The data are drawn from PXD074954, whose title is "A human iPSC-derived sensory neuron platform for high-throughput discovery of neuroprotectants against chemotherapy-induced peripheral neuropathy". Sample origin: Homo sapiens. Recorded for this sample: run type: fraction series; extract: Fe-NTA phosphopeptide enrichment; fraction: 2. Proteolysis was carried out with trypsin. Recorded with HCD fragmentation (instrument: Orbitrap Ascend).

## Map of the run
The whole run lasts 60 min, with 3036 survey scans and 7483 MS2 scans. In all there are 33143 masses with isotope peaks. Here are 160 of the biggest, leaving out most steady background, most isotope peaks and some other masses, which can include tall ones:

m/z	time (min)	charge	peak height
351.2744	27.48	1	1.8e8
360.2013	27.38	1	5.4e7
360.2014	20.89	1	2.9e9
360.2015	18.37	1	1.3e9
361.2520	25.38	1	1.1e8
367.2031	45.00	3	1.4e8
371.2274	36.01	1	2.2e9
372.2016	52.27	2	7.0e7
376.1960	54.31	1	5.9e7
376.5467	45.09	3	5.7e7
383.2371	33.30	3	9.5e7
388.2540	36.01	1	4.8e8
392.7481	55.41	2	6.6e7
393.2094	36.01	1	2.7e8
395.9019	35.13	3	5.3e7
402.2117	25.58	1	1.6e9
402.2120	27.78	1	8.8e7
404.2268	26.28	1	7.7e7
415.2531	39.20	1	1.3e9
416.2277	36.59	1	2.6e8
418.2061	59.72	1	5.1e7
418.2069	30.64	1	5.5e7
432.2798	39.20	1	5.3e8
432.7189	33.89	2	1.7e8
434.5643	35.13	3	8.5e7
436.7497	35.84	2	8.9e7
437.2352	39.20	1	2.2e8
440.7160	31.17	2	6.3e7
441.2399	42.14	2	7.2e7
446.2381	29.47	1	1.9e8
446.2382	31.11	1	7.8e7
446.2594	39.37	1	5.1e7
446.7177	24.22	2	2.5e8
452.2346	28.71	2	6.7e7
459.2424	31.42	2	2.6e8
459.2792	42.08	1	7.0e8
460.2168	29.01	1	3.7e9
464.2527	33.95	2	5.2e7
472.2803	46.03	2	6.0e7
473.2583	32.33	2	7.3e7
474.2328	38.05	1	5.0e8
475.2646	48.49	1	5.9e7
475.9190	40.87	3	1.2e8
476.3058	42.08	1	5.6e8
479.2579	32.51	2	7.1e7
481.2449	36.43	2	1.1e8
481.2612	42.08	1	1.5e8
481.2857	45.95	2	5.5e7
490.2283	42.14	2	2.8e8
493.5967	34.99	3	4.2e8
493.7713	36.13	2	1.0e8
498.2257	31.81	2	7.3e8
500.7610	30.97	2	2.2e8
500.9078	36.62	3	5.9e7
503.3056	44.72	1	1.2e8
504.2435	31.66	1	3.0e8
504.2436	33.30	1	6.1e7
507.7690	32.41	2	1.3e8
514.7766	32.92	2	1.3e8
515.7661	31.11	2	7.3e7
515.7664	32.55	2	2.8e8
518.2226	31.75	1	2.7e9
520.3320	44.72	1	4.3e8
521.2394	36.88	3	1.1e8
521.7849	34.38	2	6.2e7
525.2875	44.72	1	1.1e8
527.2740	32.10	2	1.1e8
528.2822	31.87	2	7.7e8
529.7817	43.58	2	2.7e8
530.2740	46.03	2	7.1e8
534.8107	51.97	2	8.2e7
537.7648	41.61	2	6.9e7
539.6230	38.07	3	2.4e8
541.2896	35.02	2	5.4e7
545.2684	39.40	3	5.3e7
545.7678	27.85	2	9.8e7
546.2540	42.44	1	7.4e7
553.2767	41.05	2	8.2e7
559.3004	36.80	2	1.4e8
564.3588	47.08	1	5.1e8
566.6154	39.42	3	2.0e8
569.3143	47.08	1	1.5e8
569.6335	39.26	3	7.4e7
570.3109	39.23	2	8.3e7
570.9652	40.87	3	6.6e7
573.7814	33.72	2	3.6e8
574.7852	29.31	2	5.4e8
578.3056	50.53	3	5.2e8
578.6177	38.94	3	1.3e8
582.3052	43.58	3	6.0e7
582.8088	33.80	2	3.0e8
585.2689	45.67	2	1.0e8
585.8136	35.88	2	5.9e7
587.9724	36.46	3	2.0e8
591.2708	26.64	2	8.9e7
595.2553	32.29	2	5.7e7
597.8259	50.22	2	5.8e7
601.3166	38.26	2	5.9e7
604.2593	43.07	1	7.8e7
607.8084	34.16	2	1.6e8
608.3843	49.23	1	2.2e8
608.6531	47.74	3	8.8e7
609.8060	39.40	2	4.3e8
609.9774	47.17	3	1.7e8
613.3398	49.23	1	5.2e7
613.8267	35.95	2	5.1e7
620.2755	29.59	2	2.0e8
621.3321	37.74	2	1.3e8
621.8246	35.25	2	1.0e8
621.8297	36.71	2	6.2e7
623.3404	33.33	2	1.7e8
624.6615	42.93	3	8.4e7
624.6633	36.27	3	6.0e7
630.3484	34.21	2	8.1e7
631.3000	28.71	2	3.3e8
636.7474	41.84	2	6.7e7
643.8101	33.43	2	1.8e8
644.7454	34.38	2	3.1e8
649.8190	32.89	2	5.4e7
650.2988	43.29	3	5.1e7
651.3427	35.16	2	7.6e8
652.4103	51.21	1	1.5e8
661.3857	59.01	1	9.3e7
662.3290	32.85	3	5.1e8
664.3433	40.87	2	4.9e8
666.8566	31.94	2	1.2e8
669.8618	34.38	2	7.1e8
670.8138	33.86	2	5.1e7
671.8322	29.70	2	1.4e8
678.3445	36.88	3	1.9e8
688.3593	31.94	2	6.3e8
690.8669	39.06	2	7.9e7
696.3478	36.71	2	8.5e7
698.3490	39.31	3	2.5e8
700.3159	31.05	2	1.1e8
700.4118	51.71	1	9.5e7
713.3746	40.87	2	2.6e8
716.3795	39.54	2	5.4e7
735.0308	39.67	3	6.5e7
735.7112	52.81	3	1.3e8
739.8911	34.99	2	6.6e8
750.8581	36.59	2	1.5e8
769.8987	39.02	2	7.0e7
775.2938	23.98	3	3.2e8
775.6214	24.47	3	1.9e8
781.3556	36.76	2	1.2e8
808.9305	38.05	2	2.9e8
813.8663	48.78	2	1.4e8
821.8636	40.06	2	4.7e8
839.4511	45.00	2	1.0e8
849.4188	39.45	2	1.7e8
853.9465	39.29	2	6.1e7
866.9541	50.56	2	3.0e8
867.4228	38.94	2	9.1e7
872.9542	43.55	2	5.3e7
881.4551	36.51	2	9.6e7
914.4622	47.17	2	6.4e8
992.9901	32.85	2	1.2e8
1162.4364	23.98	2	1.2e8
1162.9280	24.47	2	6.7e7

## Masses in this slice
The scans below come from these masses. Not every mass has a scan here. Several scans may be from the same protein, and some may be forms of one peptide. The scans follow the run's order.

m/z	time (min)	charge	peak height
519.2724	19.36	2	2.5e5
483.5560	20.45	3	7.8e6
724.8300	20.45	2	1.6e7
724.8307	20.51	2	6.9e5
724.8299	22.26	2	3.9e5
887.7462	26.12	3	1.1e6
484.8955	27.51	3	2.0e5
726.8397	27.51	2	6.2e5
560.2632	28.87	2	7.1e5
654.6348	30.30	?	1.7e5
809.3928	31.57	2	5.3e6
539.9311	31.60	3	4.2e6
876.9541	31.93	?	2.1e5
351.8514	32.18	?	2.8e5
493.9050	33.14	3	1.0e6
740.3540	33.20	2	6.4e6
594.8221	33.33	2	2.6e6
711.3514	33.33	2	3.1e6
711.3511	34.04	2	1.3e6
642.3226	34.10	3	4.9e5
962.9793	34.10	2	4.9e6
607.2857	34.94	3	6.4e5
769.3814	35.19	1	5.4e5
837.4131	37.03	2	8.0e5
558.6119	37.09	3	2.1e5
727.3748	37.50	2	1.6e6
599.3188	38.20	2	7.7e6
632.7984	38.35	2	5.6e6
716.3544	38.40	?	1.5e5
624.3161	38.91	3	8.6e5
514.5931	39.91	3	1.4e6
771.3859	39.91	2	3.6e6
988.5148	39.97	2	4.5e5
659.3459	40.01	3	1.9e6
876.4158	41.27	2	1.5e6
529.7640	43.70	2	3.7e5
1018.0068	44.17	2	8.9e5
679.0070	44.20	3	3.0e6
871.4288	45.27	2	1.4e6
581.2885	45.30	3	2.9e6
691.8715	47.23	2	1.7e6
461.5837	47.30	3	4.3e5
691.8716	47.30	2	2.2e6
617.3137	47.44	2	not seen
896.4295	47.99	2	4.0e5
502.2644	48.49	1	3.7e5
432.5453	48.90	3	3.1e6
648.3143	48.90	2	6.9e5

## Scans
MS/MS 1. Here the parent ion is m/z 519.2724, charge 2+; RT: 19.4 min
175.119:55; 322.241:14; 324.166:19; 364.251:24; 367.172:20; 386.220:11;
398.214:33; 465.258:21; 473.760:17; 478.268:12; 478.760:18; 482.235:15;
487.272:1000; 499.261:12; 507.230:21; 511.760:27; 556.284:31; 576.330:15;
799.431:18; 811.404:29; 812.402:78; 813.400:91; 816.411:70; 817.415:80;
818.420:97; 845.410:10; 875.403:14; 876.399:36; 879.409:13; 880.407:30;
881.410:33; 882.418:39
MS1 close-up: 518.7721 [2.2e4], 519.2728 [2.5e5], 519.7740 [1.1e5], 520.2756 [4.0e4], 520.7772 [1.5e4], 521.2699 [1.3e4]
Peak annotations: y1+ 175.119 | y3-NH3+ 324.166 | a1+ 364.251 | y4+ 398.214 | y5-NH3+ 482.235 | precursor-CH4SO++ 487.272 | y5+ 499.261 | b3-CH4SO+ 576.330 | b6-CH4SO+ 799.431 | b6-H2O+ 845.410
Best candidate: (tmtpro)-SM(ox)TGS(-h2o)PR
Est. probability: 40%
Source protein: B-cell lymphoma 6 protein (BCL6, P41182), if the peptide is right

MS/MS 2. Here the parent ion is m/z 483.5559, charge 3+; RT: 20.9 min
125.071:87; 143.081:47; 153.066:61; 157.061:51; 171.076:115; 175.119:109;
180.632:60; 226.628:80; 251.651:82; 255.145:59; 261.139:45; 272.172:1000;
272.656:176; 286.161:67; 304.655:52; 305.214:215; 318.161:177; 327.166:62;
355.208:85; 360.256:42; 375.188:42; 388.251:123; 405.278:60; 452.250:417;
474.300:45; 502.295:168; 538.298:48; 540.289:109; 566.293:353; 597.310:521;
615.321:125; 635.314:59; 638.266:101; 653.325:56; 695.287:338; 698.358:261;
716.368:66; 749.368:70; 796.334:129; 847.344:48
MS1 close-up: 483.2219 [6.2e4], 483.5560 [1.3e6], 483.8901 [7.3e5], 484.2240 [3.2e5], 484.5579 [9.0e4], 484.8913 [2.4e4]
Peak annotations: y1+ 175.119 | y2-NH3+ 255.145 | y2+ 272.172 | cleaved tag 305.214 | y3-H3PO4+ 355.208 | b1+ 452.250 | b2-CH4SO+ 502.295 | a2+ 538.298 | y5-H3PO4+ 540.289 | b2+ 566.293 | y6-H3PO4+ 597.310 | b3-H2O+ 635.314 | y5+ 638.266 | b3+ 653.325 | y6+ 695.287 | y7-H3PO4+ 698.358 | y7+ 796.334
Best candidate: (tmtpro)-M(ox)NSTGGQT(ph)PR
Est. probability: 99%
Source protein: Protein IWS1 homolog (IWS1, Q96ST2)

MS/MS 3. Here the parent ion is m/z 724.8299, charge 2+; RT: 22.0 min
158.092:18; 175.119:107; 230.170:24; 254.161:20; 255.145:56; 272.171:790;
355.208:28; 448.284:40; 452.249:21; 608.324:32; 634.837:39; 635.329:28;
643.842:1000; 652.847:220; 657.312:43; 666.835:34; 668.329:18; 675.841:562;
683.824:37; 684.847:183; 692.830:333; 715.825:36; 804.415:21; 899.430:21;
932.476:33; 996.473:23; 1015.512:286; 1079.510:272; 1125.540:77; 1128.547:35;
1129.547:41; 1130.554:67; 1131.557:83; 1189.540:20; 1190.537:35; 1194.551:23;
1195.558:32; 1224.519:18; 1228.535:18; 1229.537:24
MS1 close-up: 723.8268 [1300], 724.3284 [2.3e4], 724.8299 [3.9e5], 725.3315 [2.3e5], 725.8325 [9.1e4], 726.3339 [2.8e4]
Same neutral mass as scan 2, in a different charge state. Recurring here: that scan's b1+, y1+ and y2+.
Peak annotations: y1-NH3+ 158.092 | y1+ 175.119 | y2-H2O+ 254.161 | y2-NH3+ 255.145 | y2+ 272.171 | y3-H3PO4+ 355.208 | b1+ 452.249 | precursor-H3PO4++ 675.841 | precursor-CH4SO++ 692.830 | precursor-H2O++ 715.825 | b6-CH4SO+ 804.415 | y9-H3PO4+ 899.430 | b7-CH4SO+ 932.476 | b7+ 996.473 | b8-H3PO4+ 1079.510
Best candidate: (tmtpro)-M(ox)NSTGGQT(ph)PR
Est. probability: 90%
Source protein: Protein IWS1 homolog (IWS1, Q96ST2)

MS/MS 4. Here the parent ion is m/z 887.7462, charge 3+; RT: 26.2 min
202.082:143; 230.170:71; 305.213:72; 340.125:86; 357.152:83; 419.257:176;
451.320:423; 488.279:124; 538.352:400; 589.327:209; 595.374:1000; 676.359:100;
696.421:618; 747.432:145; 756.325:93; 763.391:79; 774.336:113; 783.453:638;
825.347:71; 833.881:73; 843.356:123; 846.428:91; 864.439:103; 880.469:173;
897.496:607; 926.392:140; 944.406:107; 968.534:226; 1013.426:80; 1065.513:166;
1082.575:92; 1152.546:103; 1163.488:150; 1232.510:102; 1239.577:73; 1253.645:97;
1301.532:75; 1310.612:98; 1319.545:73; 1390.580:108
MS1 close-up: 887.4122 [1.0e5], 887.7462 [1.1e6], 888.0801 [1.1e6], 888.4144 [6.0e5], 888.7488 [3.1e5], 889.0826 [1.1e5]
Peak annotations: SN internal 202.082 | cleaved tag 305.213 | AGNN internal 357.152 | b1+ 419.257 | y1+ 451.320 | b2-H3PO4+ 488.279 | y2+ 538.352 | b3-H3PO4+ 589.327 | y3+ 595.374 | b4-H3PO4+ 676.359 | y4+ 696.421 | b4-H2O+ 756.325 | b5-H3PO4+ 763.391 | b4+ 774.336 | y5+ 783.453 | b5-H2O+ 843.356 | b6-H3PO4+ 864.439 | y6-NH3+ 880.469 | y6+ 897.496 | b6-H2O+ 944.406 | y7+ 968.534 | b8-H3PO4+ 1065.513 | y8+ 1082.575 | b9-H3PO4+ 1152.546 | b8+ 1163.488 | b9-H2O+ 1232.510 | b10-H3PO4+ 1239.577 | y10+ 1253.645 | b11-H3PO4+ 1310.612 | b10-H2O+ 1319.545 | b11-H2O+ 1390.580
Best candidate: (tmtpro)-NS(ph)TSSTSNSSAGNNANSTGSK(tmtpro)
Est. probability: 90%
Source protein: LIM domain-binding protein 2 (LDB2, O43679)

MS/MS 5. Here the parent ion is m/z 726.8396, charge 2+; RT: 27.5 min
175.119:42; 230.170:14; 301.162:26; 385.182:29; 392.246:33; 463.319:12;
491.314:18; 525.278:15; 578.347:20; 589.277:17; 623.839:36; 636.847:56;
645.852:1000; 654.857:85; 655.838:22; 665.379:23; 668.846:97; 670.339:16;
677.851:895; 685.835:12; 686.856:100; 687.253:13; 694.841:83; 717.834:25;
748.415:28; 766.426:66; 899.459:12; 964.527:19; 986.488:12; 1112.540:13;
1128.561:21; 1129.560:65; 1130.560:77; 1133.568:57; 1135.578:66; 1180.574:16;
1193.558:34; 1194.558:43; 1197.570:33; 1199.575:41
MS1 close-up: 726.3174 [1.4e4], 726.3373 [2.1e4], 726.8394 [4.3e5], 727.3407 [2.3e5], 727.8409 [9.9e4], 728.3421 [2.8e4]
Peak annotations: y1+ 175.119 | b1+ 392.246 | a2+ 463.319 | b2+ 491.314 | b3+ 578.347 | y5-H3PO4+ 589.277 | b4+ 665.379 | precursor-H3PO4++ 677.851 | y5+ 687.253 | precursor-CH4SO++ 694.841 | precursor-H2O++ 717.834 | b5-H2O+ 748.415 | b5+ 766.426 | b7+ 964.527 | b9-H3PO4+ 1180.574
Best candidate: (tmtpro)-SVSSTPTM(ox)S(ph)R
Est. probability: 90%
Source protein: TATA element modulatory factor (TMF1, P82094)

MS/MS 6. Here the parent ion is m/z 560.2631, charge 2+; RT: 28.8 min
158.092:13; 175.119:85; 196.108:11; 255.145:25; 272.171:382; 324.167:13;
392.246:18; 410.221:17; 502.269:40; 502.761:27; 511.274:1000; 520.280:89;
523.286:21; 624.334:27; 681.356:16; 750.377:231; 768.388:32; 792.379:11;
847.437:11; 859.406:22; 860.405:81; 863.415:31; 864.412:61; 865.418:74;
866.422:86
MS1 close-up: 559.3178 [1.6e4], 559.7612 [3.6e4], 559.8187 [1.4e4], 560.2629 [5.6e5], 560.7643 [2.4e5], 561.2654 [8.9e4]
Peak annotations: y1-NH3+ 158.092 | y1+ 175.119 | y2-NH3+ 255.145 | y2+ 272.171 | b1+ 392.246 | precursor-H3PO4++ 511.274 | b2+ 523.286 | b3+ 624.334 | b4+ 681.356 | b5-H3PO4+ 750.377 | b6-H3PO4+ 847.437
Best candidate: (tmtpro)-SMTGS(ph)PR
Est. probability: 99%
Source protein: B-cell lymphoma 6 protein (BCL6, P41182)

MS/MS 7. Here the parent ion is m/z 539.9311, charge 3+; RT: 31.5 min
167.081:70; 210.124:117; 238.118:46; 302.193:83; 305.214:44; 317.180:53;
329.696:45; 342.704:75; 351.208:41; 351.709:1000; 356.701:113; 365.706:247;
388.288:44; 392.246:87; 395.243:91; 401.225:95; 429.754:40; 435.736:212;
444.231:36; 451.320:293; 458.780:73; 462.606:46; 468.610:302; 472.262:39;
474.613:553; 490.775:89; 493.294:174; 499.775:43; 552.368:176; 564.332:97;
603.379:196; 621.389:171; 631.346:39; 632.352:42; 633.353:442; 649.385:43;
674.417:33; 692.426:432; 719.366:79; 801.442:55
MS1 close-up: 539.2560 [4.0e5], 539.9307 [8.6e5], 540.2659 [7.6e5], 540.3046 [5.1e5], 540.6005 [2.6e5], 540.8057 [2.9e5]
Peak annotations: cleaved tag 305.214 | b1+ 392.246 | y5-H3PO4++ 395.243 | y5++ 444.231 | y1+ 451.320 | b2+ 493.294 | y2+ 552.368 | b3+ 564.332 | y3-H3PO4+ 621.389 | b4-H3PO4+ 633.353 | y4-H3PO4+ 692.426 | y3+ 719.366 | b6-H3PO4+ 801.442
Best candidate: (tmtpro)-STAS(ph)PAS(ph)TK(tmtpro)
Est. probability: 98%
Source protein: MYND-type zinc finger-containing chromatin reader ZMYND8 (ZMYND8, Q9ULU4)

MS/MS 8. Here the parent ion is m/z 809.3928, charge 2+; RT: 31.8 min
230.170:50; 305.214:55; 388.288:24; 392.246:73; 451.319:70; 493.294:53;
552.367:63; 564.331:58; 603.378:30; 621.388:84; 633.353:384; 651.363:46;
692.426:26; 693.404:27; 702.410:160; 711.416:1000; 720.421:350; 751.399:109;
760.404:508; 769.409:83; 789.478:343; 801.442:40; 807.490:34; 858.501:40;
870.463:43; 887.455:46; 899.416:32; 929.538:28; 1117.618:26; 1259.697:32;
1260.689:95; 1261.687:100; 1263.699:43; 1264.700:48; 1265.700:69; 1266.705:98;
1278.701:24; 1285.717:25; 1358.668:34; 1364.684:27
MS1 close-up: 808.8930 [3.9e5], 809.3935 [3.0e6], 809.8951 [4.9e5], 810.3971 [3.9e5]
Same neutral mass as scan 7, in a different charge state and at about the same time. The peaks in common include scan 7's b1+, b2+, b3+, y1+ and y2+.
Peak annotations: cleaved tag 305.214 | b1+ 392.246 | y1+ 451.319 | b2+ 493.294 | y2+ 552.367 | b3+ 564.331 | y3-H3PO4+ 621.388 | b4-H3PO4+ 633.353 | y4-H3PO4+ 692.426 | precursor-H3PO4++ 760.404 | y5-H3PO4+ 789.478 | b6-H3PO4+ 801.442 | y5+ 887.455 | b6+ 899.416
Best candidate: (tmtpro)-STAS(ph)PAS(ph)TK(tmtpro)
Est. probability: 98%
Source protein: MYND-type zinc finger-containing chromatin reader ZMYND8 (ZMYND8, Q9ULU4)

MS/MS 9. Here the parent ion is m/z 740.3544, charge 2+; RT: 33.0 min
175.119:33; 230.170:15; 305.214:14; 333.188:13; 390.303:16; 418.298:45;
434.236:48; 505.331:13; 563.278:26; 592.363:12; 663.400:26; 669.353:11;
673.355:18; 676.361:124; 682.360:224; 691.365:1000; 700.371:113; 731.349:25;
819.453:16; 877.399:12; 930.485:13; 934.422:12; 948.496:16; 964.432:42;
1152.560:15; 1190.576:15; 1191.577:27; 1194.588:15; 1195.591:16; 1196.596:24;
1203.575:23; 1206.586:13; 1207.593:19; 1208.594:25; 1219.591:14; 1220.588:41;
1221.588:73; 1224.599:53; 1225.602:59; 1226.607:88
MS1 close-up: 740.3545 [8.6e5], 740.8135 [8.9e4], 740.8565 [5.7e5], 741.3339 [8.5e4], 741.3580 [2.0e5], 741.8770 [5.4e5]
Peak annotations: y1+ 175.119 | cleaved tag 305.214 | y3+ 333.188 | a1+ 390.303 | b1+ 418.298 | y4+ 434.236 | b2+ 505.331 | y5+ 563.278 | b3+ 592.363 | b4+ 663.400 | precursor-H3PO4++ 691.365 | precursor-H2O++ 731.349 | b6-H3PO4+ 819.453 | y9-H3PO4+ 877.399 | b7-H3PO4+ 948.496 | y10-H3PO4+ 964.432
Best candidate: (tmtpro)-LSSASS(ph)ETGTR
Est. probability: 50%
Not ruled out: (tmtpro)-LSSAS(ph)SETGTR [50%]
Source protein: Scaffold attachment factor B1 (SAFB, Q15424)

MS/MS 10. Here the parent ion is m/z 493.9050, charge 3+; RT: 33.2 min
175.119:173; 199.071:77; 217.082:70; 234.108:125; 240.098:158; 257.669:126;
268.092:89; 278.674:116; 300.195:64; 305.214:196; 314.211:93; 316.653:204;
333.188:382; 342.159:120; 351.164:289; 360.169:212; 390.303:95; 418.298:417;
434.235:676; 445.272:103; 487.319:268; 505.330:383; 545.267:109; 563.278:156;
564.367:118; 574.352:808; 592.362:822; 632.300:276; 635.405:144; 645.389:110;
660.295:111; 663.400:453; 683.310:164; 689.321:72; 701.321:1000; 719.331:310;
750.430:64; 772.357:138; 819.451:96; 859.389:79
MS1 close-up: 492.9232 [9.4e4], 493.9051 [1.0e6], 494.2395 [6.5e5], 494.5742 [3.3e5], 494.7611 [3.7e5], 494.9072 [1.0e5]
Peak annotations: y1+ 175.119 | cleaved tag 305.214 | y6-H3PO4++ 316.653 | y3+ 333.188 | y7-H3PO4++ 360.169 | a1+ 390.303 | b1+ 418.298 | y4+ 434.235 | b2-H2O+ 487.319 | b2+ 505.330 | y5-H2O+ 545.267 | y5+ 563.278 | a3+ 564.367 | b3-H2O+ 574.352 | b3+ 592.362 | y6-H3PO4+ 632.300 | a4+ 635.405 | b4-H2O+ 645.389 | b4+ 663.400 | y7-H3PO4+ 719.331 | b5+ 750.430 | b6-H3PO4+ 819.451
Best candidate: (tmtpro)-LSSASS(ph)ETGTR
Est. probability: 99%
Source protein: Scaffold attachment factor B1 (SAFB, Q15424)

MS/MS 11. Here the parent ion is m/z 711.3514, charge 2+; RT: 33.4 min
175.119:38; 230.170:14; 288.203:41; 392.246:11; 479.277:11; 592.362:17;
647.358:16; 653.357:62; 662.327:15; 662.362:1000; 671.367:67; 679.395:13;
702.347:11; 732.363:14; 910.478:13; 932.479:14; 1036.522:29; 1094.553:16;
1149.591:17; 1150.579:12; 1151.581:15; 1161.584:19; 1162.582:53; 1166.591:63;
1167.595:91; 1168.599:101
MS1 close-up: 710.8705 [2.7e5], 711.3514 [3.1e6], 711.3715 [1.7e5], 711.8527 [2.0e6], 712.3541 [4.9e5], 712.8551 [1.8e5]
Peak annotations: y1+ 175.119 | y2+ 288.203 | b1+ 392.246 | b2+ 479.277 | b3+ 592.362 | precursor-H3PO4++ 662.362 | b4+ 679.395 | precursor-H2O++ 702.347 | y8-H3PO4+ 732.363 | b7+ 910.478 | y10-H3PO4+ 932.479 | b9-H3PO4+ 1036.522
Best candidate: (tmtpro)-SSISSGSGS(ph)LR
Est. probability: 85%
Source protein: Isoform 2 of Disks large homolog 1 (DLG1, Q12959-2) (or a close relative)

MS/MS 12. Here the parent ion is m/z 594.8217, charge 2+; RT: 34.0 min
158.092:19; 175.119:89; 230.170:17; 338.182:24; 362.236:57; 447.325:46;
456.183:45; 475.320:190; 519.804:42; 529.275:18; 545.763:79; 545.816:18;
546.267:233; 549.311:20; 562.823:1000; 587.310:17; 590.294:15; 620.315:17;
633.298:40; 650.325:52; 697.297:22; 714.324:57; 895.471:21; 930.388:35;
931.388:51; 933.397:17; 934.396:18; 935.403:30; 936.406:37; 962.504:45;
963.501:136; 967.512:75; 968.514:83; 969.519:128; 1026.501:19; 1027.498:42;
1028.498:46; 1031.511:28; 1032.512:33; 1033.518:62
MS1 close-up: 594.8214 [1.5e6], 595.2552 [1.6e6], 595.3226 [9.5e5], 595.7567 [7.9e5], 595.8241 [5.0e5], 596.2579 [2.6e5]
Peak annotations: y1-NH3+ 158.092 | y1+ 175.119 | b1+ 362.236 | a2+ 447.325 | b2+ 475.320 | precursor-CH4SO++ 562.823 | y6-CH4SO+ 650.325 | y6-NH3+ 697.297 | y6+ 714.324
Best candidate: (tmtpro)-GLPPS(-h2o)M(ox)ER
Est. probability: 35%
Source protein: RNA-binding motif protein, X chromosome (RBMX, P38159), if the peptide is right

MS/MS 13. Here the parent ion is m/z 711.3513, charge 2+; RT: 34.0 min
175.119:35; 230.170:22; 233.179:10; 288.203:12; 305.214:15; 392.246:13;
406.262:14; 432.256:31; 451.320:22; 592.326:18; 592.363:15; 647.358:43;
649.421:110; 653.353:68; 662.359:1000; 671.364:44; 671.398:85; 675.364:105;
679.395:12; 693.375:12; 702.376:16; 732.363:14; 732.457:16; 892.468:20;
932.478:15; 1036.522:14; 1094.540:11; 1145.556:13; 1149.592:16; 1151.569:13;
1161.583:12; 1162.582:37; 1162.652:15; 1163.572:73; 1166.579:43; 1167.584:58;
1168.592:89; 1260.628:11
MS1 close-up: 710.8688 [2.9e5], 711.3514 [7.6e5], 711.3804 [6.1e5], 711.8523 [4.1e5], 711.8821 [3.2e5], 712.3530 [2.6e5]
Peak annotations: y1+ 175.119 | y2+ 288.203 | cleaved tag 305.214 | b1+ 392.246 | y4+ 432.256 | b3+ 592.363 | precursor-H3PO4++ 662.359 | b4+ 679.395 | y8-H3PO4+ 732.363 | b7-H3PO4+ 892.468 | y10-H3PO4+ 932.478 | b9-H3PO4+ 1036.522
Best candidate: (tmtpro)-SSISS(ph)GSGSLR
Est. probability: 45%
Not ruled out: (tmtpro)-SSISSGS(ph)GSLR [30%]
Source protein: Isoform 2 of Disks large homolog 1 (DLG1, Q12959-2) (or a close relative), if the peptide is right

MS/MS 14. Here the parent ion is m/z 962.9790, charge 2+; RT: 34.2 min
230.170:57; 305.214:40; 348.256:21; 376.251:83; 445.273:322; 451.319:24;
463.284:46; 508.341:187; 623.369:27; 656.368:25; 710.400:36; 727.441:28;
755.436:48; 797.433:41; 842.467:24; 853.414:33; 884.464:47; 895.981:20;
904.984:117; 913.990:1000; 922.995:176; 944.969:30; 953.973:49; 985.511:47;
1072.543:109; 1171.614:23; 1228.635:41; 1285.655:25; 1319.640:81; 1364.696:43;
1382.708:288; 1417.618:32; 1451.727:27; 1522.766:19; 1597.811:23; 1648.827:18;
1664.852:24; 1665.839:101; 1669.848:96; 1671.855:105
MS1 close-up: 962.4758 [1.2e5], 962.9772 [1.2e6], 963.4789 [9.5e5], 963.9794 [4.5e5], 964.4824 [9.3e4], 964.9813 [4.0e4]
Peak annotations: cleaved tag 305.214 | a1+ 348.256 | b1+ 376.251 | b2-H3PO4+ 445.273 | y1+ 451.319 | y2+ 508.341 | y3+ 623.369 | b5-H3PO4+ 656.368 | y4+ 710.400 | b6-H3PO4+ 755.436 | y5+ 797.433 | b7-H3PO4+ 842.467 | b6+ 853.414 | y6+ 884.464 | precursor-H3PO4++ 913.990 | precursor-H2O++ 953.973 | y7+ 985.511 | y8+ 1072.543 | y9+ 1171.614 | y10+ 1228.635 | y11+ 1285.655 | b12-H3PO4+ 1319.640 | y12-H2O+ 1364.696 | y12+ 1382.708 | b12+ 1417.618 | y13-H3PO4+ 1451.727
Best candidate: (tmtpro)-AS(ph)PGGVSTSSSDGK(tmtpro)
Est. probability: 99%
Source protein: Atrophin-1 (ATN1, P54259)

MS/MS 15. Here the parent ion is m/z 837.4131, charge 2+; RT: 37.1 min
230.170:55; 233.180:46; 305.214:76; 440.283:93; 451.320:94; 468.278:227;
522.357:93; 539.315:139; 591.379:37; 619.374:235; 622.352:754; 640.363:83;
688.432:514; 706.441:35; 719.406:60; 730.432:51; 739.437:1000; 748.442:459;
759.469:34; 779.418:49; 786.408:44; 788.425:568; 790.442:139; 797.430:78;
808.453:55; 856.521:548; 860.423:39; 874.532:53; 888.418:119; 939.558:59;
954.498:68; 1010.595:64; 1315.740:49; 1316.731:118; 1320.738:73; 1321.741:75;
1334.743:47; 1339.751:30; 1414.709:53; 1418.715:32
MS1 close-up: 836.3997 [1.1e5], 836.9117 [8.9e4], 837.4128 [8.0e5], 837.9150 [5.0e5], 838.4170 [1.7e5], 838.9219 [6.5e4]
Peak annotations: cleaved tag 305.214 | a1+ 440.283 | y1+ 451.320 | b1+ 468.278 | y2+ 522.357 | b2+ 539.315 | y3-H3PO4+ 591.379 | b3-H3PO4+ 622.352 | y4-H3PO4+ 688.432 | b4-H3PO4+ 719.406 | y5-H3PO4+ 759.469 | y4+ 786.408 | precursor-H3PO4++ 788.425 | b5-H3PO4+ 790.442 | y6-H3PO4+ 856.521 | a5+ 860.423 | b5+ 888.418 | y6+ 954.498
Best candidate: (tmtpro)-YAT(ph)PAPS(ph)AK(tmtpro)
Est. probability: 99%
Source protein: Isoform LCRMP-1 of Dihydropyrimidinase-related protein 1 (CRMP1, Q14194-2) (or a close relative)

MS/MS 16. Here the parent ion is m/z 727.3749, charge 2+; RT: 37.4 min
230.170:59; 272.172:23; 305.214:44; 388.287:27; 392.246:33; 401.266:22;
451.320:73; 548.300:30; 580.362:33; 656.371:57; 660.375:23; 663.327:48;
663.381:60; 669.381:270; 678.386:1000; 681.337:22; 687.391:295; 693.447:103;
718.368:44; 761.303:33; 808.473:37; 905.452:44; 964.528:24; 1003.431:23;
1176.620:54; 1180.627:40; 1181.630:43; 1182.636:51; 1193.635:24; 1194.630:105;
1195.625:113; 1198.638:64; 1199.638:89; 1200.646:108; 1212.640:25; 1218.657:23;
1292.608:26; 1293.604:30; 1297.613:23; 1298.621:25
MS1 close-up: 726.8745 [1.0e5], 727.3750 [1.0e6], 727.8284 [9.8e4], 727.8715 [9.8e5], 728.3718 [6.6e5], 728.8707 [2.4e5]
Peak annotations: cleaved tag 305.214 | b1+ 392.246 | y1+ 451.320 | b3-H3PO4+ 548.300 | y2+ 580.362 | b4-H3PO4+ 663.327 | precursor-H3PO4++ 678.386 | y3+ 693.447 | precursor-H2O++ 718.368 | b4+ 761.303 | y4+ 808.473 | b6-H3PO4+ 905.452 | y6-H3PO4+ 964.528 | b6+ 1003.431
Best candidate: (tmtpro)-SSS(ph)DLEK(tmtpro)
Est. probability: 55%
Not ruled out: (tmtpro)-SS(ph)SDLEK(tmtpro) [40%]
Source protein: Inactive tyrosine-protein kinase PRAG1 (PRAG1, Q86YV5)

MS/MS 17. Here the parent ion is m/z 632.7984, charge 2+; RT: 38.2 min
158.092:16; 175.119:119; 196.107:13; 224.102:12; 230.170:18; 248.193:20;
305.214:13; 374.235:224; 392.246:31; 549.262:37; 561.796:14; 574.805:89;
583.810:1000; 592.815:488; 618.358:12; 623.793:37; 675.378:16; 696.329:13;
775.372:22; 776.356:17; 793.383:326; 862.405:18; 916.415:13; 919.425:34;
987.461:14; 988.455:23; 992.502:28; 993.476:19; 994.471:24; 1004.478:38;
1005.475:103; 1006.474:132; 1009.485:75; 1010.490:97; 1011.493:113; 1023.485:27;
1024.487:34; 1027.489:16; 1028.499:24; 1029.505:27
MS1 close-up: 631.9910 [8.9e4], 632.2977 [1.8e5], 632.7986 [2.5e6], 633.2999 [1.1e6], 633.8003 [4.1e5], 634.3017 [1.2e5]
Peak annotations: y1-NH3+ 158.092 | y1+ 175.119 | cleaved tag 305.214 | y5+ 549.262 | precursor-H3PO4++ 583.810 | b3-H3PO4+ 618.358 | precursor-H2O++ 623.793 | b4-H3PO4+ 675.378 | y6+ 696.329 | y7-H2O+ 775.372 | y7-NH3+ 776.356 | y7+ 793.383 | b7-H3PO4+ 992.502
Best candidate: (tmtpro)-S(ph)PFGSTER
Est. probability: 99%
Source protein: Male-specific lethal 1 homolog (MSL1, Q68DK7)

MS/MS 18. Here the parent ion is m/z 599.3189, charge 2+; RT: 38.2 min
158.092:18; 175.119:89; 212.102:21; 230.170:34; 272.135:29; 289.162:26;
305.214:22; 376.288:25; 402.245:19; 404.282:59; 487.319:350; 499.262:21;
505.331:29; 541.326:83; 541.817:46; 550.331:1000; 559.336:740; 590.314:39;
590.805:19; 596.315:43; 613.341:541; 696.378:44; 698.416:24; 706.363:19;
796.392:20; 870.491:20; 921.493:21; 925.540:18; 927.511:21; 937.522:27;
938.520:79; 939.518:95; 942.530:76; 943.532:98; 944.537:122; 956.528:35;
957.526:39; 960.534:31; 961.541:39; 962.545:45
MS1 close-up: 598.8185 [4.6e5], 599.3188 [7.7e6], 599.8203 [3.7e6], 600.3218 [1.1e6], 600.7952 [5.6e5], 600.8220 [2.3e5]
Peak annotations: y1-NH3+ 158.092 | y1+ 175.119 | PN internal 212.102 | y2-NH3+ 272.135 | y2+ 289.162 | cleaved tag 305.214 | a1+ 376.288 | y3+ 402.245 | b1+ 404.282 | b2-H3PO4+ 487.319 | y4-NH3+ 499.262 | precursor-H3PO4++ 550.331 | precursor-H2O++ 590.314 | precursor-NH3++ 590.805 | y5-NH3+ 596.315 | y5+ 613.341 | y6-H3PO4+ 696.378 | b4-H3PO4+ 698.416 | b4+ 796.392 | b6-H3PO4+ 925.540
Best candidate: (tmtpro)-VT(ph)PNLNR
Est. probability: 99%
Source protein: Zinc finger and BTB domain-containing protein 37 (ZBTB37, Q5TC79)

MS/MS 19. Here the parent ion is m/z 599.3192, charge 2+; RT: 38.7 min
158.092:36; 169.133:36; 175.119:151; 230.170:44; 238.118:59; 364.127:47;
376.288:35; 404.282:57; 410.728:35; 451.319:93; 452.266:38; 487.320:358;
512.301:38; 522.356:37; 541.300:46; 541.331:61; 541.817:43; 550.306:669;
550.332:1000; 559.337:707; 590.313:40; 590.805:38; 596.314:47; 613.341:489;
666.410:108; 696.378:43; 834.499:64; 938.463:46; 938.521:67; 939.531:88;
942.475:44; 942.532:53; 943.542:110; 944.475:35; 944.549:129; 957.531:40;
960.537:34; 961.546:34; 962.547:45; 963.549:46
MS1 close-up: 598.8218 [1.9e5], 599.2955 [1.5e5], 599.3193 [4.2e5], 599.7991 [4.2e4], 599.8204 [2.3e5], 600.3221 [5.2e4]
The same precursor as scan 18 and at about the same time. Shared peaks include that scan's b1+, y1+ and y5+.
Peak annotations: y1-NH3+ 158.092 | y1+ 175.119 | a1+ 376.288 | b1+ 404.282 | b2-H3PO4+ 487.320 | precursor-H3PO4++ 550.332 | precursor-H2O++ 590.313 | precursor-NH3++ 590.805 | y5-NH3+ 596.314 | y5+ 613.341 | y6-H3PO4+ 696.378
Best candidate: (tmtpro)-VT(ph)PNLNR
Est. probability: 95%
Source protein: Zinc finger and BTB domain-containing protein 37 (ZBTB37, Q5TC79)

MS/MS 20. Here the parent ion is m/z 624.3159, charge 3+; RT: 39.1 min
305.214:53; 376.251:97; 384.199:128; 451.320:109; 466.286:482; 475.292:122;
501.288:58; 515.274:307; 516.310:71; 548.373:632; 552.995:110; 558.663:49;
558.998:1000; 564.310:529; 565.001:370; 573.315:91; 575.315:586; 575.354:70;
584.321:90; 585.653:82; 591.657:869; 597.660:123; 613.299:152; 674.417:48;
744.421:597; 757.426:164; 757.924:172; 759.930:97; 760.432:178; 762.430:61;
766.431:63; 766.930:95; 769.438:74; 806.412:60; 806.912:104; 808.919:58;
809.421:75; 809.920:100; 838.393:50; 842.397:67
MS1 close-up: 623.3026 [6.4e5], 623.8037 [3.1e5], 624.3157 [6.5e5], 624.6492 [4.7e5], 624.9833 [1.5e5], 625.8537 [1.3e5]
Peak annotations: cleaved tag 305.214 | b1+ 376.251 | y1+ 451.320 | y6-H3PO4++ 466.286 | b7-H3PO4++ 501.288 | y6++ 515.274 | b3-H3PO4+ 516.310 | y2+ 548.373 | precursor-H3PO4+++ 591.657 | b9-H3PO4++ 613.299 | y4-H3PO4+ 674.417 | b5-H3PO4+ 744.421 | b5+ 842.397
Best candidate: (tmtpro)-AAS(ph)LDTRGS(ph)PK(tmtpro)
Est. probability: 98%
Source protein: Voltage-dependent calcium channel beta subunit-associated regulatory protein (CBARP, Q8N350)

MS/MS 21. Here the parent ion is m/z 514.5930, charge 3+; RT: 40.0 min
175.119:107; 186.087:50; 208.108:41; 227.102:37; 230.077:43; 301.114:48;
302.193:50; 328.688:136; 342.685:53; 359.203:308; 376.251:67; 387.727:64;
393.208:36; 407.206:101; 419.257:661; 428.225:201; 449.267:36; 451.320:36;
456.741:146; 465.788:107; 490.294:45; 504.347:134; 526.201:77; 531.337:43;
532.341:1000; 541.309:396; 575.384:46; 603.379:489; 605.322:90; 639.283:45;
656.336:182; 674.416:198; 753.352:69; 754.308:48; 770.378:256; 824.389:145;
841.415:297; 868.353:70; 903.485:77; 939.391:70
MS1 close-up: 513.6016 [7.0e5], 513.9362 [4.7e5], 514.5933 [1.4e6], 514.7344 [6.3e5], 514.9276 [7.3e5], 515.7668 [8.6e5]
Peak annotations: y1+ 175.119 | AN internal 186.087 | ND internal 230.077 | AND internal 301.114 | y3+ 359.203 | b1+ 419.257 | y4-H3PO4+ 428.225 | a2+ 504.347 | y4+ 526.201 | b2+ 532.341 | y5-H3PO4+ 541.309 | a3+ 575.384 | b3+ 603.379 | y5+ 639.283 | y6-H3PO4+ 656.336 | b4+ 674.416 | y6+ 754.308 | y7-H3PO4+ 770.378 | y8-H3PO4+ 841.415 | y7+ 868.353 | b6+ 903.485 | y8+ 939.391
Best candidate: (tmtpro)-NLAANDLS(ph)PSR
Est. probability: 95%
Source protein: 5-cytosine rRNA methyltransferase NSUN4 (NSUN4, Q96CB9)

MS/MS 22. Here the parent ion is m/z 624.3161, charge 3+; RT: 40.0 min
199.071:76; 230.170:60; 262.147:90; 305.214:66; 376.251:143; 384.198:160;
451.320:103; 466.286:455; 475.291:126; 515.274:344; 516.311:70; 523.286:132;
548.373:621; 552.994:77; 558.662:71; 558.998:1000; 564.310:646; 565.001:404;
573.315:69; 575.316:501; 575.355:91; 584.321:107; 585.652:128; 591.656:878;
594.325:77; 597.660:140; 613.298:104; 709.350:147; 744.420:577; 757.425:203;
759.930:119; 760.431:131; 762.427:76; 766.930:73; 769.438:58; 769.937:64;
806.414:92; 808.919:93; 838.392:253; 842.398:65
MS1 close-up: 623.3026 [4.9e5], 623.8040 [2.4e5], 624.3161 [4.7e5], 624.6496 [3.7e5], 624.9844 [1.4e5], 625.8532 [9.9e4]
The same precursor as scan 20. Shared peaks include that scan's b1+, b5+, y1+, y2+ and y6++.
Peak annotations: cleaved tag 305.214 | b1+ 376.251 | y1+ 451.320 | y6-H3PO4++ 466.286 | y6++ 515.274 | b3-H3PO4+ 516.311 | y2+ 548.373 | precursor-H3PO4+++ 591.656 | b9-H3PO4++ 613.298 | b5-H3PO4+ 744.420 | b5+ 842.398
Best candidate: (tmtpro)-AAS(ph)LDTRGS(ph)PK(tmtpro)
Est. probability: 95%
Source protein: Voltage-dependent calcium channel beta subunit-associated regulatory protein (CBARP, Q8N350)

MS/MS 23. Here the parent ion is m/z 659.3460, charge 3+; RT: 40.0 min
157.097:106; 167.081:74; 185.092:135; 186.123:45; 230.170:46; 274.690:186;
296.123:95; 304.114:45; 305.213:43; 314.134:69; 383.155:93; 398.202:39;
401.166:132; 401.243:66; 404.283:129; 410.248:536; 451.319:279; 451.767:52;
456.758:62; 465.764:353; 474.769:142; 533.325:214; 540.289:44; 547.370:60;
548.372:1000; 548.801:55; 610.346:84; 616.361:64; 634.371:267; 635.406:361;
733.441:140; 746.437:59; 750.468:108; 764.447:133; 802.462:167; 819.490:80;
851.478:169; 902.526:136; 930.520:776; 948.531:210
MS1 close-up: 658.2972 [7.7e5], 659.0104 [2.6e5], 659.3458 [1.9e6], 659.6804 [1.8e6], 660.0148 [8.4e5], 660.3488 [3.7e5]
Peak annotations: PS-CO internal 157.097 | PS-H2O internal 167.081 | PS internal 185.092 | y2++ 274.690 | PSE-H2O internal 296.123 | SES internal 304.114 | cleaved tag 305.213 | PSE internal 314.134 | PSES internal 401.166 | b1+ 404.283 | y1+ 451.319 | y6-H2O++ 465.764 | y6++ 474.769 | b2+ 533.325 | y2+ 548.372 | b3-H2O+ 616.361 | b3+ 634.371 | y3+ 635.406 | b4+ 733.441 | y4-H2O+ 746.437 | y4+ 764.447 | b5-H3PO4+ 802.462 | y5+ 851.478 | b6-H3PO4+ 930.520 | y6+ 948.531
Best candidate: (tmtpro)-VETVS(ph)QPSESPK(tmtpro)
Est. probability: 98%
Source protein: Protein SCAF11 (SCAF11, Q99590)

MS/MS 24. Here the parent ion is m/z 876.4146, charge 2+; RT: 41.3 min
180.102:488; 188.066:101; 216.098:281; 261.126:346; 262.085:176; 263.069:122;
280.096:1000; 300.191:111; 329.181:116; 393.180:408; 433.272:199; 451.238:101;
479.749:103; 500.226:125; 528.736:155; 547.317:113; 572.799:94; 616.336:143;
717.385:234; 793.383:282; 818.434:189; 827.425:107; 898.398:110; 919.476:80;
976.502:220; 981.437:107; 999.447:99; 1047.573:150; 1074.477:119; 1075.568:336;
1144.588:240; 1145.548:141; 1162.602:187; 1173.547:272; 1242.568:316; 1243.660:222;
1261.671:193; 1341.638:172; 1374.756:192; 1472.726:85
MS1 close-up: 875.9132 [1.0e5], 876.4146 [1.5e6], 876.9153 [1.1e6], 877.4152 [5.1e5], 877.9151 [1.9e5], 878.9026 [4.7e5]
Peak annotations: y2-CH4SO+ 216.098 | IM(ox) internal 261.126 | y2-H2O+ 262.085 | y2-NH3+ 263.069 | y2+ 280.096 | SVI internal 300.191 | y3-CH4SO+ 329.181 | y3+ 393.180 | b1+ 433.272 | b2+ 547.317 | b3-H3PO4+ 616.336 | b4-H3PO4+ 717.385 | b5-H3PO4+ 818.434 | precursor-H3PO4++ 827.425 | b5-H2O+ 898.398 | b6-H3PO4+ 919.476 | b7-H3PO4+ 976.502 | b6-H2O+ 999.447 | b7+ 1074.477 | b8-H3PO4+ 1075.568 | a8+ 1145.548 | b9-H3PO4+ 1162.602 | b8+ 1173.547 | b9-H2O+ 1242.568 | b10-H3PO4+ 1261.671 | b10-H2O+ 1341.638 | b11-H3PO4+ 1374.756 | b11+ 1472.726
Best candidate: (tmtpro)-QNS(ph)TTTGVSVIM(ox)N
Est. probability: 95%
Source protein: Serine/threonine-protein kinase DCLK2 (DCLK2, Q8N568)

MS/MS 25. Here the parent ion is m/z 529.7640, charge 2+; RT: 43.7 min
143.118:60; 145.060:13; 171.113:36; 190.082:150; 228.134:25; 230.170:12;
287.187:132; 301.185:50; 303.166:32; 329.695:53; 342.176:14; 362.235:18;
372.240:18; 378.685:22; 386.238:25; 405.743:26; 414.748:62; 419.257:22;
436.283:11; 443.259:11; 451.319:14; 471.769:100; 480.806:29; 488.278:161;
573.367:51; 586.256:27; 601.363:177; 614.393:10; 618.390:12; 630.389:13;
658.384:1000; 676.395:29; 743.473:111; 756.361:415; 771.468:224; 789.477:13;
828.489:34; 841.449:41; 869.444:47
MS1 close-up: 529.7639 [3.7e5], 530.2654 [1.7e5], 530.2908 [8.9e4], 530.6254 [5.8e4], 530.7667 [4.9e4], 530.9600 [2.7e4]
Peak annotations: LG-CO internal 143.118 | LG internal 171.113 | y3+ 190.082 | GLG internal 228.134 | y4+ 303.166 | b1+ 362.235 | b2+ 419.257 | b3-H3PO4+ 488.278 | b3+ 586.256 | b4-H3PO4+ 601.363 | b5-H3PO4+ 658.384 | b5+ 756.361 | b6-H3PO4+ 771.468 | b7-H3PO4+ 828.489 | a6+ 841.449 | b6+ 869.444
Best candidate: (tmtpro)-GGS(ph)LGLGGG
Est. probability: 99%
Source protein: Ephrin-B3 (EFNB3, Q15768)

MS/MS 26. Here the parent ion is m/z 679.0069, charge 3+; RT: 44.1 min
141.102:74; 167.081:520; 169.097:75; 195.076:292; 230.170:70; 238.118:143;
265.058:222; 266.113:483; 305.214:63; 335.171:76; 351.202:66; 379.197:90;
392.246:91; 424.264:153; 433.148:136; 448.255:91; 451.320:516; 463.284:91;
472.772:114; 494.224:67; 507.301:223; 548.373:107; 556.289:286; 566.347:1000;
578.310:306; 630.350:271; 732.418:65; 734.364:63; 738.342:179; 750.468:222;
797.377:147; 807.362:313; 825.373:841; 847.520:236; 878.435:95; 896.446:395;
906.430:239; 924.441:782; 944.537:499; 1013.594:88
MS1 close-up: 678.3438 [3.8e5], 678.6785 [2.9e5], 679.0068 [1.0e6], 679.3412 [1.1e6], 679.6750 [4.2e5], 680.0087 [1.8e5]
Peak annotations: PA-CO internal 141.102 | PA internal 169.097 | PS(ph) internal 265.058 | cleaved tag 305.214 | b1+ 392.246 | y5++ 424.264 | PS(ph)PA internal 433.148 | y1+ 451.320 | b2+ 463.284 | y7-H3PO4++ 507.301 | y7++ 556.289 | y2+ 566.347 | b3+ 578.310 | b4+ 738.342 | y4+ 750.468 | a5+ 797.377 | b5-H2O+ 807.362 | b5+ 825.373 | y5+ 847.520 | a6+ 896.446 | b6-H2O+ 906.430 | b6+ 924.441 | y7-H3PO4+ 1013.594
Best candidate: (tmtpro)-SADC(cam)SVPS(ph)PALDK(tmtpro)
Est. probability: 99%
Source protein: Protein CBFA2T2 (CBFA2T2, O43439)

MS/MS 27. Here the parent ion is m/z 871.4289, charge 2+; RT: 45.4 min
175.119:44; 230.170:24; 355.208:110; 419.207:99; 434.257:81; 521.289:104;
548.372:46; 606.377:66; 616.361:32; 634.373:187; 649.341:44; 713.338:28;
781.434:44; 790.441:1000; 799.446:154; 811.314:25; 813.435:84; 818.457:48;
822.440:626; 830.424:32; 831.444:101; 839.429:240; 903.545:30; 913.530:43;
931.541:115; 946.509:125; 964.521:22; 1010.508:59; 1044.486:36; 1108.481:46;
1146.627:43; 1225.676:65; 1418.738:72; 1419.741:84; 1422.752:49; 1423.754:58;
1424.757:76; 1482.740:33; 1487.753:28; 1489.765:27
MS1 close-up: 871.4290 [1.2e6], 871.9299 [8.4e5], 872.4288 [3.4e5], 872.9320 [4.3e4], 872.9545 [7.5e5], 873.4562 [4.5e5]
Peak annotations: y1+ 175.119 | y3-CH4SO+ 355.208 | y3+ 419.207 | b1+ 434.257 | b2+ 521.289 | a3+ 606.377 | b3-H2O+ 616.361 | b3+ 634.373 | y6-H3PO4+ 713.338 | y6+ 811.314 | b5+ 818.457 | precursor-H3PO4++ 822.440 | precursor-CH4SO++ 839.429 | a6+ 903.545 | b6-H2O+ 913.530 | b6+ 931.541 | y9-H3PO4+ 1010.508 | y9-CH4SO+ 1044.486 | y9+ 1108.481 | b9-H3PO4+ 1225.676
Best candidate: (tmtpro)-ESIPSLPQS(ph)PM(ox)R
Est. probability: 99%
Source protein: Histone-lysine N-methyltransferase 2C (KMT2C, Q8NEZ4)

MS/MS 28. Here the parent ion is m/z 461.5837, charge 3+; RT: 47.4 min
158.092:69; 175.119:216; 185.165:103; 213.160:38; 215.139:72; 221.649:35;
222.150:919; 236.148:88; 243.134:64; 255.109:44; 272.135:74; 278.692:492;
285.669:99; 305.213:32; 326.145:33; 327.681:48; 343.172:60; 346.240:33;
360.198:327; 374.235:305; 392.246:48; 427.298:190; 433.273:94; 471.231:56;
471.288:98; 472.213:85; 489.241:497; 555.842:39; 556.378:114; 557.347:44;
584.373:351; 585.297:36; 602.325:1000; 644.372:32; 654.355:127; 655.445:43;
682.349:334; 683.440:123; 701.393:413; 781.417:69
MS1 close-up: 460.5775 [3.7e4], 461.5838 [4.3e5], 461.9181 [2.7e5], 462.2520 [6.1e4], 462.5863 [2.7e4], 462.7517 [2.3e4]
Peak annotations: y1-NH3+ 158.092 | y1+ 175.119 | LV-CO internal 185.165 | LV internal 213.160 | LE-CO internal 215.139 | LE internal 243.134 | y2-NH3+ 272.135 | cleaved tag 305.213 | y3-NH3+ 343.172 | y3+ 360.198 | y4-H2O+ 471.231 | b2-H3PO4+ 471.288 | b1+ 472.213 | y4+ 489.241 | b3-H3PO4+ 584.373 | y5-NH3+ 585.297 | y5+ 602.325 | a3+ 654.355 | b3+ 682.349 | b4-H3PO4+ 683.440 | y6+ 701.393 | b4+ 781.417
Best candidate: (tmtpro)-S(ph)PLVLEANR
Est. probability: 99%
Source protein: Ubiquitin carboxyl-terminal hydrolase BAP1 (BAP1, Q92560)

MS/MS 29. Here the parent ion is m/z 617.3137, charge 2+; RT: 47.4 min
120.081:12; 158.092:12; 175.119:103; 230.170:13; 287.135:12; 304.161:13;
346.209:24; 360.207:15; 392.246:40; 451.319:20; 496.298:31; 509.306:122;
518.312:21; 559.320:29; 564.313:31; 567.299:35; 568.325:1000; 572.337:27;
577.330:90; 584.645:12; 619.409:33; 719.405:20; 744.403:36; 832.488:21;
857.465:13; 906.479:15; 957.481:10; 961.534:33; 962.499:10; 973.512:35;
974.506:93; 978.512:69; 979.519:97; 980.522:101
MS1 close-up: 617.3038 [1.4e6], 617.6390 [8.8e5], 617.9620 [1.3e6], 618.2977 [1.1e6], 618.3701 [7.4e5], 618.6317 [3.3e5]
Peak annotations: F immonium 120.081 | y1-NH3+ 158.092 | y1+ 175.119 | y2-NH3+ 287.135 | y2+ 304.161 | b1+ 392.246 | y4+ 564.313 | precursor-H3PO4++ 568.325 | b3-H3PO4+ 572.337 | b4-H3PO4+ 719.405 | y6-H3PO4+ 744.403 | b5-H3PO4+ 832.488 | b6-H3PO4+ 961.534
Best candidate: (tmtpro)-SPT(ph)FLER
Est. probability: 85%
Not ruled out: (tmtpro)-S(ph)PTFLER [15%]
Source protein: Electrogenic sodium bicarbonate cotransporter 1 (SLC4A4, Q9Y6R1)

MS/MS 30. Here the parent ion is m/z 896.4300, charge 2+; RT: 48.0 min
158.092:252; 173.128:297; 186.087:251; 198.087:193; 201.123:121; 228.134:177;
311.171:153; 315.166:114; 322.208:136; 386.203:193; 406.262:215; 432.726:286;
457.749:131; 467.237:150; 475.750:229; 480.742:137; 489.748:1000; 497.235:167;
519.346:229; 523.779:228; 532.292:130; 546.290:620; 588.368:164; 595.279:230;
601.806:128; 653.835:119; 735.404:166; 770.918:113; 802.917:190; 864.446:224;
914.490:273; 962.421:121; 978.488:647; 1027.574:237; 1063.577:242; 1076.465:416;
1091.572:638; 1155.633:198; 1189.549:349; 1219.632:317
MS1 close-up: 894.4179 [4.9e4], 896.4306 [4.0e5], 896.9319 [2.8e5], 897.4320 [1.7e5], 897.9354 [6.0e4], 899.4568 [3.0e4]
Peak annotations: SLN internal 315.166 | SLNA internal 386.203 | b1+ 406.262 | b2+ 519.346 | b3-H3PO4+ 588.368 | b4-H3PO4+ 735.404 | b5-H3PO4+ 864.446 | b5+ 962.421 | b6-H3PO4+ 978.488 | b6+ 1076.465 | b7-H3PO4+ 1091.572 | b7+ 1189.549 | b8-H3PO4+ 1219.632
Best candidate: (tmtpro)-TLS(ph)M(ox)ENIQSLNAA
Est. probability: 99%
Source protein: ELKS/Rab6-interacting/CAST family member 1 (ERC1, Q8IUD2) (or a close relative)

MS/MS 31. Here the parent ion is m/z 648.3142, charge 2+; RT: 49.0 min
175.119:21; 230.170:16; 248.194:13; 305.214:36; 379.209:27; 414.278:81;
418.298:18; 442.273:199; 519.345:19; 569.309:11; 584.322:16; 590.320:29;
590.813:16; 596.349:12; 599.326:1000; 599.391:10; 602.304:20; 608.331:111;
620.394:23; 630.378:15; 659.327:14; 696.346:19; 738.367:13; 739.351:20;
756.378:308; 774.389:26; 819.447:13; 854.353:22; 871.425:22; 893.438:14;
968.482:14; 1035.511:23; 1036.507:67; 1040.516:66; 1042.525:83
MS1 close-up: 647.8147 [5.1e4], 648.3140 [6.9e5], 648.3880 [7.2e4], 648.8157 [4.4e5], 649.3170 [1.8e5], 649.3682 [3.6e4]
Peak annotations: y1+ 175.119 | cleaved tag 305.214 | y3+ 379.209 | a1+ 414.278 | b1+ 442.273 | b3+ 596.349 | precursor-H3PO4++ 599.326 | y6-H3PO4+ 602.304 | y7-H3PO4+ 659.327 | y8-H3PO4+ 756.378 | b6-H3PO4+ 819.447 | y8+ 854.353
Best candidate: (tmtpro)-HPGPGS(ph)FGR
Est. probability: 99%
Source protein: Ephrin-B3 (EFNB3, Q15768)

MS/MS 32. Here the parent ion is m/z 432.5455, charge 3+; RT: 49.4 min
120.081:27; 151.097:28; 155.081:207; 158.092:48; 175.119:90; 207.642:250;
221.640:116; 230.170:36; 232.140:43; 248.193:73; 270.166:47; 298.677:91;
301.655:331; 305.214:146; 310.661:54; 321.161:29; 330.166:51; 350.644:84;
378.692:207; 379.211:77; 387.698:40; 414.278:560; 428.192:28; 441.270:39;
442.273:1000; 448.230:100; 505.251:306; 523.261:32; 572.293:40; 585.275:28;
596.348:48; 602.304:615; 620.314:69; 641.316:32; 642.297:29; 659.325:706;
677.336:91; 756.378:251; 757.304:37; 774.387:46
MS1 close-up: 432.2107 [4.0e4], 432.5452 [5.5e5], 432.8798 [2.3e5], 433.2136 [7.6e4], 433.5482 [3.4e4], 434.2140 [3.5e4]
The same neutral mass as scan 31, in a different charge state and at about the same time. Recurring here: scan 31's b1+, b3+, y1+ and y3+.
Peak annotations: F immonium 120.081 | PG internal 155.081 | y1-NH3+ 158.092 | y1+ 175.119 | b1++ 221.640 | y2+ 232.140 | b2++ 270.166 | b3++ 298.677 | y6-H3PO4++ 301.655 | cleaved tag 305.214 | y7-H3PO4++ 330.166 | y6++ 350.644 | y8-H3PO4++ 378.692 | y3+ 379.211 | a1+ 414.278 | b1+ 442.273 | y4-H3PO4+ 448.230 | y5-H3PO4+ 505.251 | b3+ 596.348 | y6-H3PO4+ 602.304 | y7-H3PO4+ 659.325 | y8-H3PO4+ 756.378 | y7+ 757.304
Best candidate: (tmtpro)-HPGPGS(ph)FGR
Est. probability: 99%
Source protein: Ephrin-B3 (EFNB3, Q15768)

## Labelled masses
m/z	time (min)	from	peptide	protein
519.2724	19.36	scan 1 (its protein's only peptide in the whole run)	(tmtpro)-SM(ox)TGS(-h2o)PR (only a guess)	BCL6, if the peptide is right (rests on one peptide)
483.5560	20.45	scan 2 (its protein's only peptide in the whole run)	(tmtpro)-M(ox)NSTGGQT(ph)PR	IWS1 (rests on one peptide)
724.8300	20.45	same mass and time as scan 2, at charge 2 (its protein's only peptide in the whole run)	(tmtpro)-M(ox)NSTGGQT(ph)PR	IWS1 (rests on one peptide)
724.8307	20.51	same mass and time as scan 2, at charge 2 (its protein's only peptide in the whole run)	(tmtpro)-M(ox)NSTGGQT(ph)PR	IWS1 (rests on one peptide)
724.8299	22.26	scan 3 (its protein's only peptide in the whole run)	(tmtpro)-M(ox)NSTGGQT(ph)PR	IWS1 (rests on one peptide)
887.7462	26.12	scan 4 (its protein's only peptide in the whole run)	(tmtpro)-NS(ph)TSSTSNSSAGNNANSTGSK(tmtpro)	LDB2 (rests on one peptide)
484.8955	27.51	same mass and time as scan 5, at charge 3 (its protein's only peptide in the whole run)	(tmtpro)-SVSSTPTM(ox)S(ph)R	TMF1 (rests on one peptide)
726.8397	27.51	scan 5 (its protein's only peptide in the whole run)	(tmtpro)-SVSSTPTM(ox)S(ph)R	TMF1 (rests on one peptide)
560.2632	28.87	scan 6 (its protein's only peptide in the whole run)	(tmtpro)-SMTGS(ph)PR	BCL6 (rests on one peptide)
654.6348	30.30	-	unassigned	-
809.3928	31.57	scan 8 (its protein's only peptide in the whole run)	(tmtpro)-STAS(ph)PAS(ph)TK(tmtpro)	ZMYND8 (rests on one peptide)
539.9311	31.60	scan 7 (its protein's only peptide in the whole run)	(tmtpro)-STAS(ph)PAS(ph)TK(tmtpro)	ZMYND8 (rests on one peptide)
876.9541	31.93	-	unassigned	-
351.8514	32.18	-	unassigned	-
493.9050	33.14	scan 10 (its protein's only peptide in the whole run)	(tmtpro)-LSSASS(ph)ETGTR	SAFB (rests on one peptide)
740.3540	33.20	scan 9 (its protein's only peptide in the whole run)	(tmtpro)-LSSASS(ph)ETGTR (site uncertain)	SAFB (rests on one peptide)
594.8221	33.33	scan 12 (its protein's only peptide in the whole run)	(tmtpro)-GLPPS(-h2o)M(ox)ER (only a guess)	RBMX, if the peptide is right (rests on one peptide)
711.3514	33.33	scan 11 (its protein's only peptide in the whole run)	(tmtpro)-SSISSGSGS(ph)LR	DLG1 (or a close relative) (rests on one peptide)
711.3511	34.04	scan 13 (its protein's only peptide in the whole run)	(tmtpro)-SSISS(ph)GSGSLR (only a guess)	DLG1 (or a close relative), if the peptide is right (rests on one peptide)
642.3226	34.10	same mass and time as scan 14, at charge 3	(tmtpro)-AS(ph)PGGVSTSSSDGK(tmtpro)	ATN1
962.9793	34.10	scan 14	(tmtpro)-AS(ph)PGGVSTSSSDGK(tmtpro)	ATN1
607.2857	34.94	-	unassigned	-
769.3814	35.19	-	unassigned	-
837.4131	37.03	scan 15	(tmtpro)-YAT(ph)PAPS(ph)AK(tmtpro)	CRMP1 (or a close relative)
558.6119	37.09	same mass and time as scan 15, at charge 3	(tmtpro)-YAT(ph)PAPS(ph)AK(tmtpro)	CRMP1 (or a close relative)
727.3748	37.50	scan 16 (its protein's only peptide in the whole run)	(tmtpro)-SSS(ph)DLEK(tmtpro) (site uncertain)	PRAG1 (rests on one peptide)
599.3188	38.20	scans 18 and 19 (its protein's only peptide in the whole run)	(tmtpro)-VT(ph)PNLNR	ZBTB37 (rests on one peptide)
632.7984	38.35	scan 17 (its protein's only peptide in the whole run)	(tmtpro)-S(ph)PFGSTER	MSL1 (rests on one peptide)
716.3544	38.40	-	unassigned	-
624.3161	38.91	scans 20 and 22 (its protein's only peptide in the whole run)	(tmtpro)-AAS(ph)LDTRGS(ph)PK(tmtpro)	CBARP (rests on one peptide)
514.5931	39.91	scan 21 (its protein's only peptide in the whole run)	(tmtpro)-NLAANDLS(ph)PSR	NSUN4 (rests on one peptide)
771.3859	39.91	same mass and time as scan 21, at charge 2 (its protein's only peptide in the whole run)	(tmtpro)-NLAANDLS(ph)PSR	NSUN4 (rests on one peptide)
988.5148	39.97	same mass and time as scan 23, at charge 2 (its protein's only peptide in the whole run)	(tmtpro)-VETVS(ph)QPSESPK(tmtpro)	SCAF11 (rests on one peptide)
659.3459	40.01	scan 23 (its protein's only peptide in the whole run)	(tmtpro)-VETVS(ph)QPSESPK(tmtpro)	SCAF11 (rests on one peptide)
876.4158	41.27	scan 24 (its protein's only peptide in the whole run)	(tmtpro)-QNS(ph)TTTGVSVIM(ox)N	DCLK2 (rests on one peptide)
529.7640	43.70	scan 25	(tmtpro)-GGS(ph)LGLGGG	EFNB3
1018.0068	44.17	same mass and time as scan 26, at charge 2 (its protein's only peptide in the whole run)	(tmtpro)-SADC(cam)SVPS(ph)PALDK(tmtpro)	CBFA2T2 (rests on one peptide)
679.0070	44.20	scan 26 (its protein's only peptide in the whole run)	(tmtpro)-SADC(cam)SVPS(ph)PALDK(tmtpro)	CBFA2T2 (rests on one peptide)
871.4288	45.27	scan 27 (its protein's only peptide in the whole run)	(tmtpro)-ESIPSLPQS(ph)PM(ox)R	KMT2C (rests on one peptide)
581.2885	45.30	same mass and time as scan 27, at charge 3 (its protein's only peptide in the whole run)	(tmtpro)-ESIPSLPQS(ph)PM(ox)R	KMT2C (rests on one peptide)
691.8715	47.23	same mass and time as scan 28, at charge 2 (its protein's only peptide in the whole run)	(tmtpro)-S(ph)PLVLEANR	BAP1 (rests on one peptide)
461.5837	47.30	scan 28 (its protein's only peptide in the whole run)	(tmtpro)-S(ph)PLVLEANR	BAP1 (rests on one peptide)
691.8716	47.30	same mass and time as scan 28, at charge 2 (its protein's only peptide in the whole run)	(tmtpro)-S(ph)PLVLEANR	BAP1 (rests on one peptide)
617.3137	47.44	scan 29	(tmtpro)-SPT(ph)FLER (site uncertain)	SLC4A4
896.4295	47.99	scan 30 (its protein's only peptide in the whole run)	(tmtpro)-TLS(ph)M(ox)ENIQSLNAA	ERC1 (or a close relative) (rests on one peptide)
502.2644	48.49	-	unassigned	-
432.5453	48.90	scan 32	(tmtpro)-HPGPGS(ph)FGR	EFNB3
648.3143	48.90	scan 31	(tmtpro)-HPGPGS(ph)FGR	EFNB3

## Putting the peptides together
- Scans 25, 31 and 32: 2 peptides of Ephrin-B3 (EFNB3, Q15768). These scans cover residues 263-280 of its 340 residues.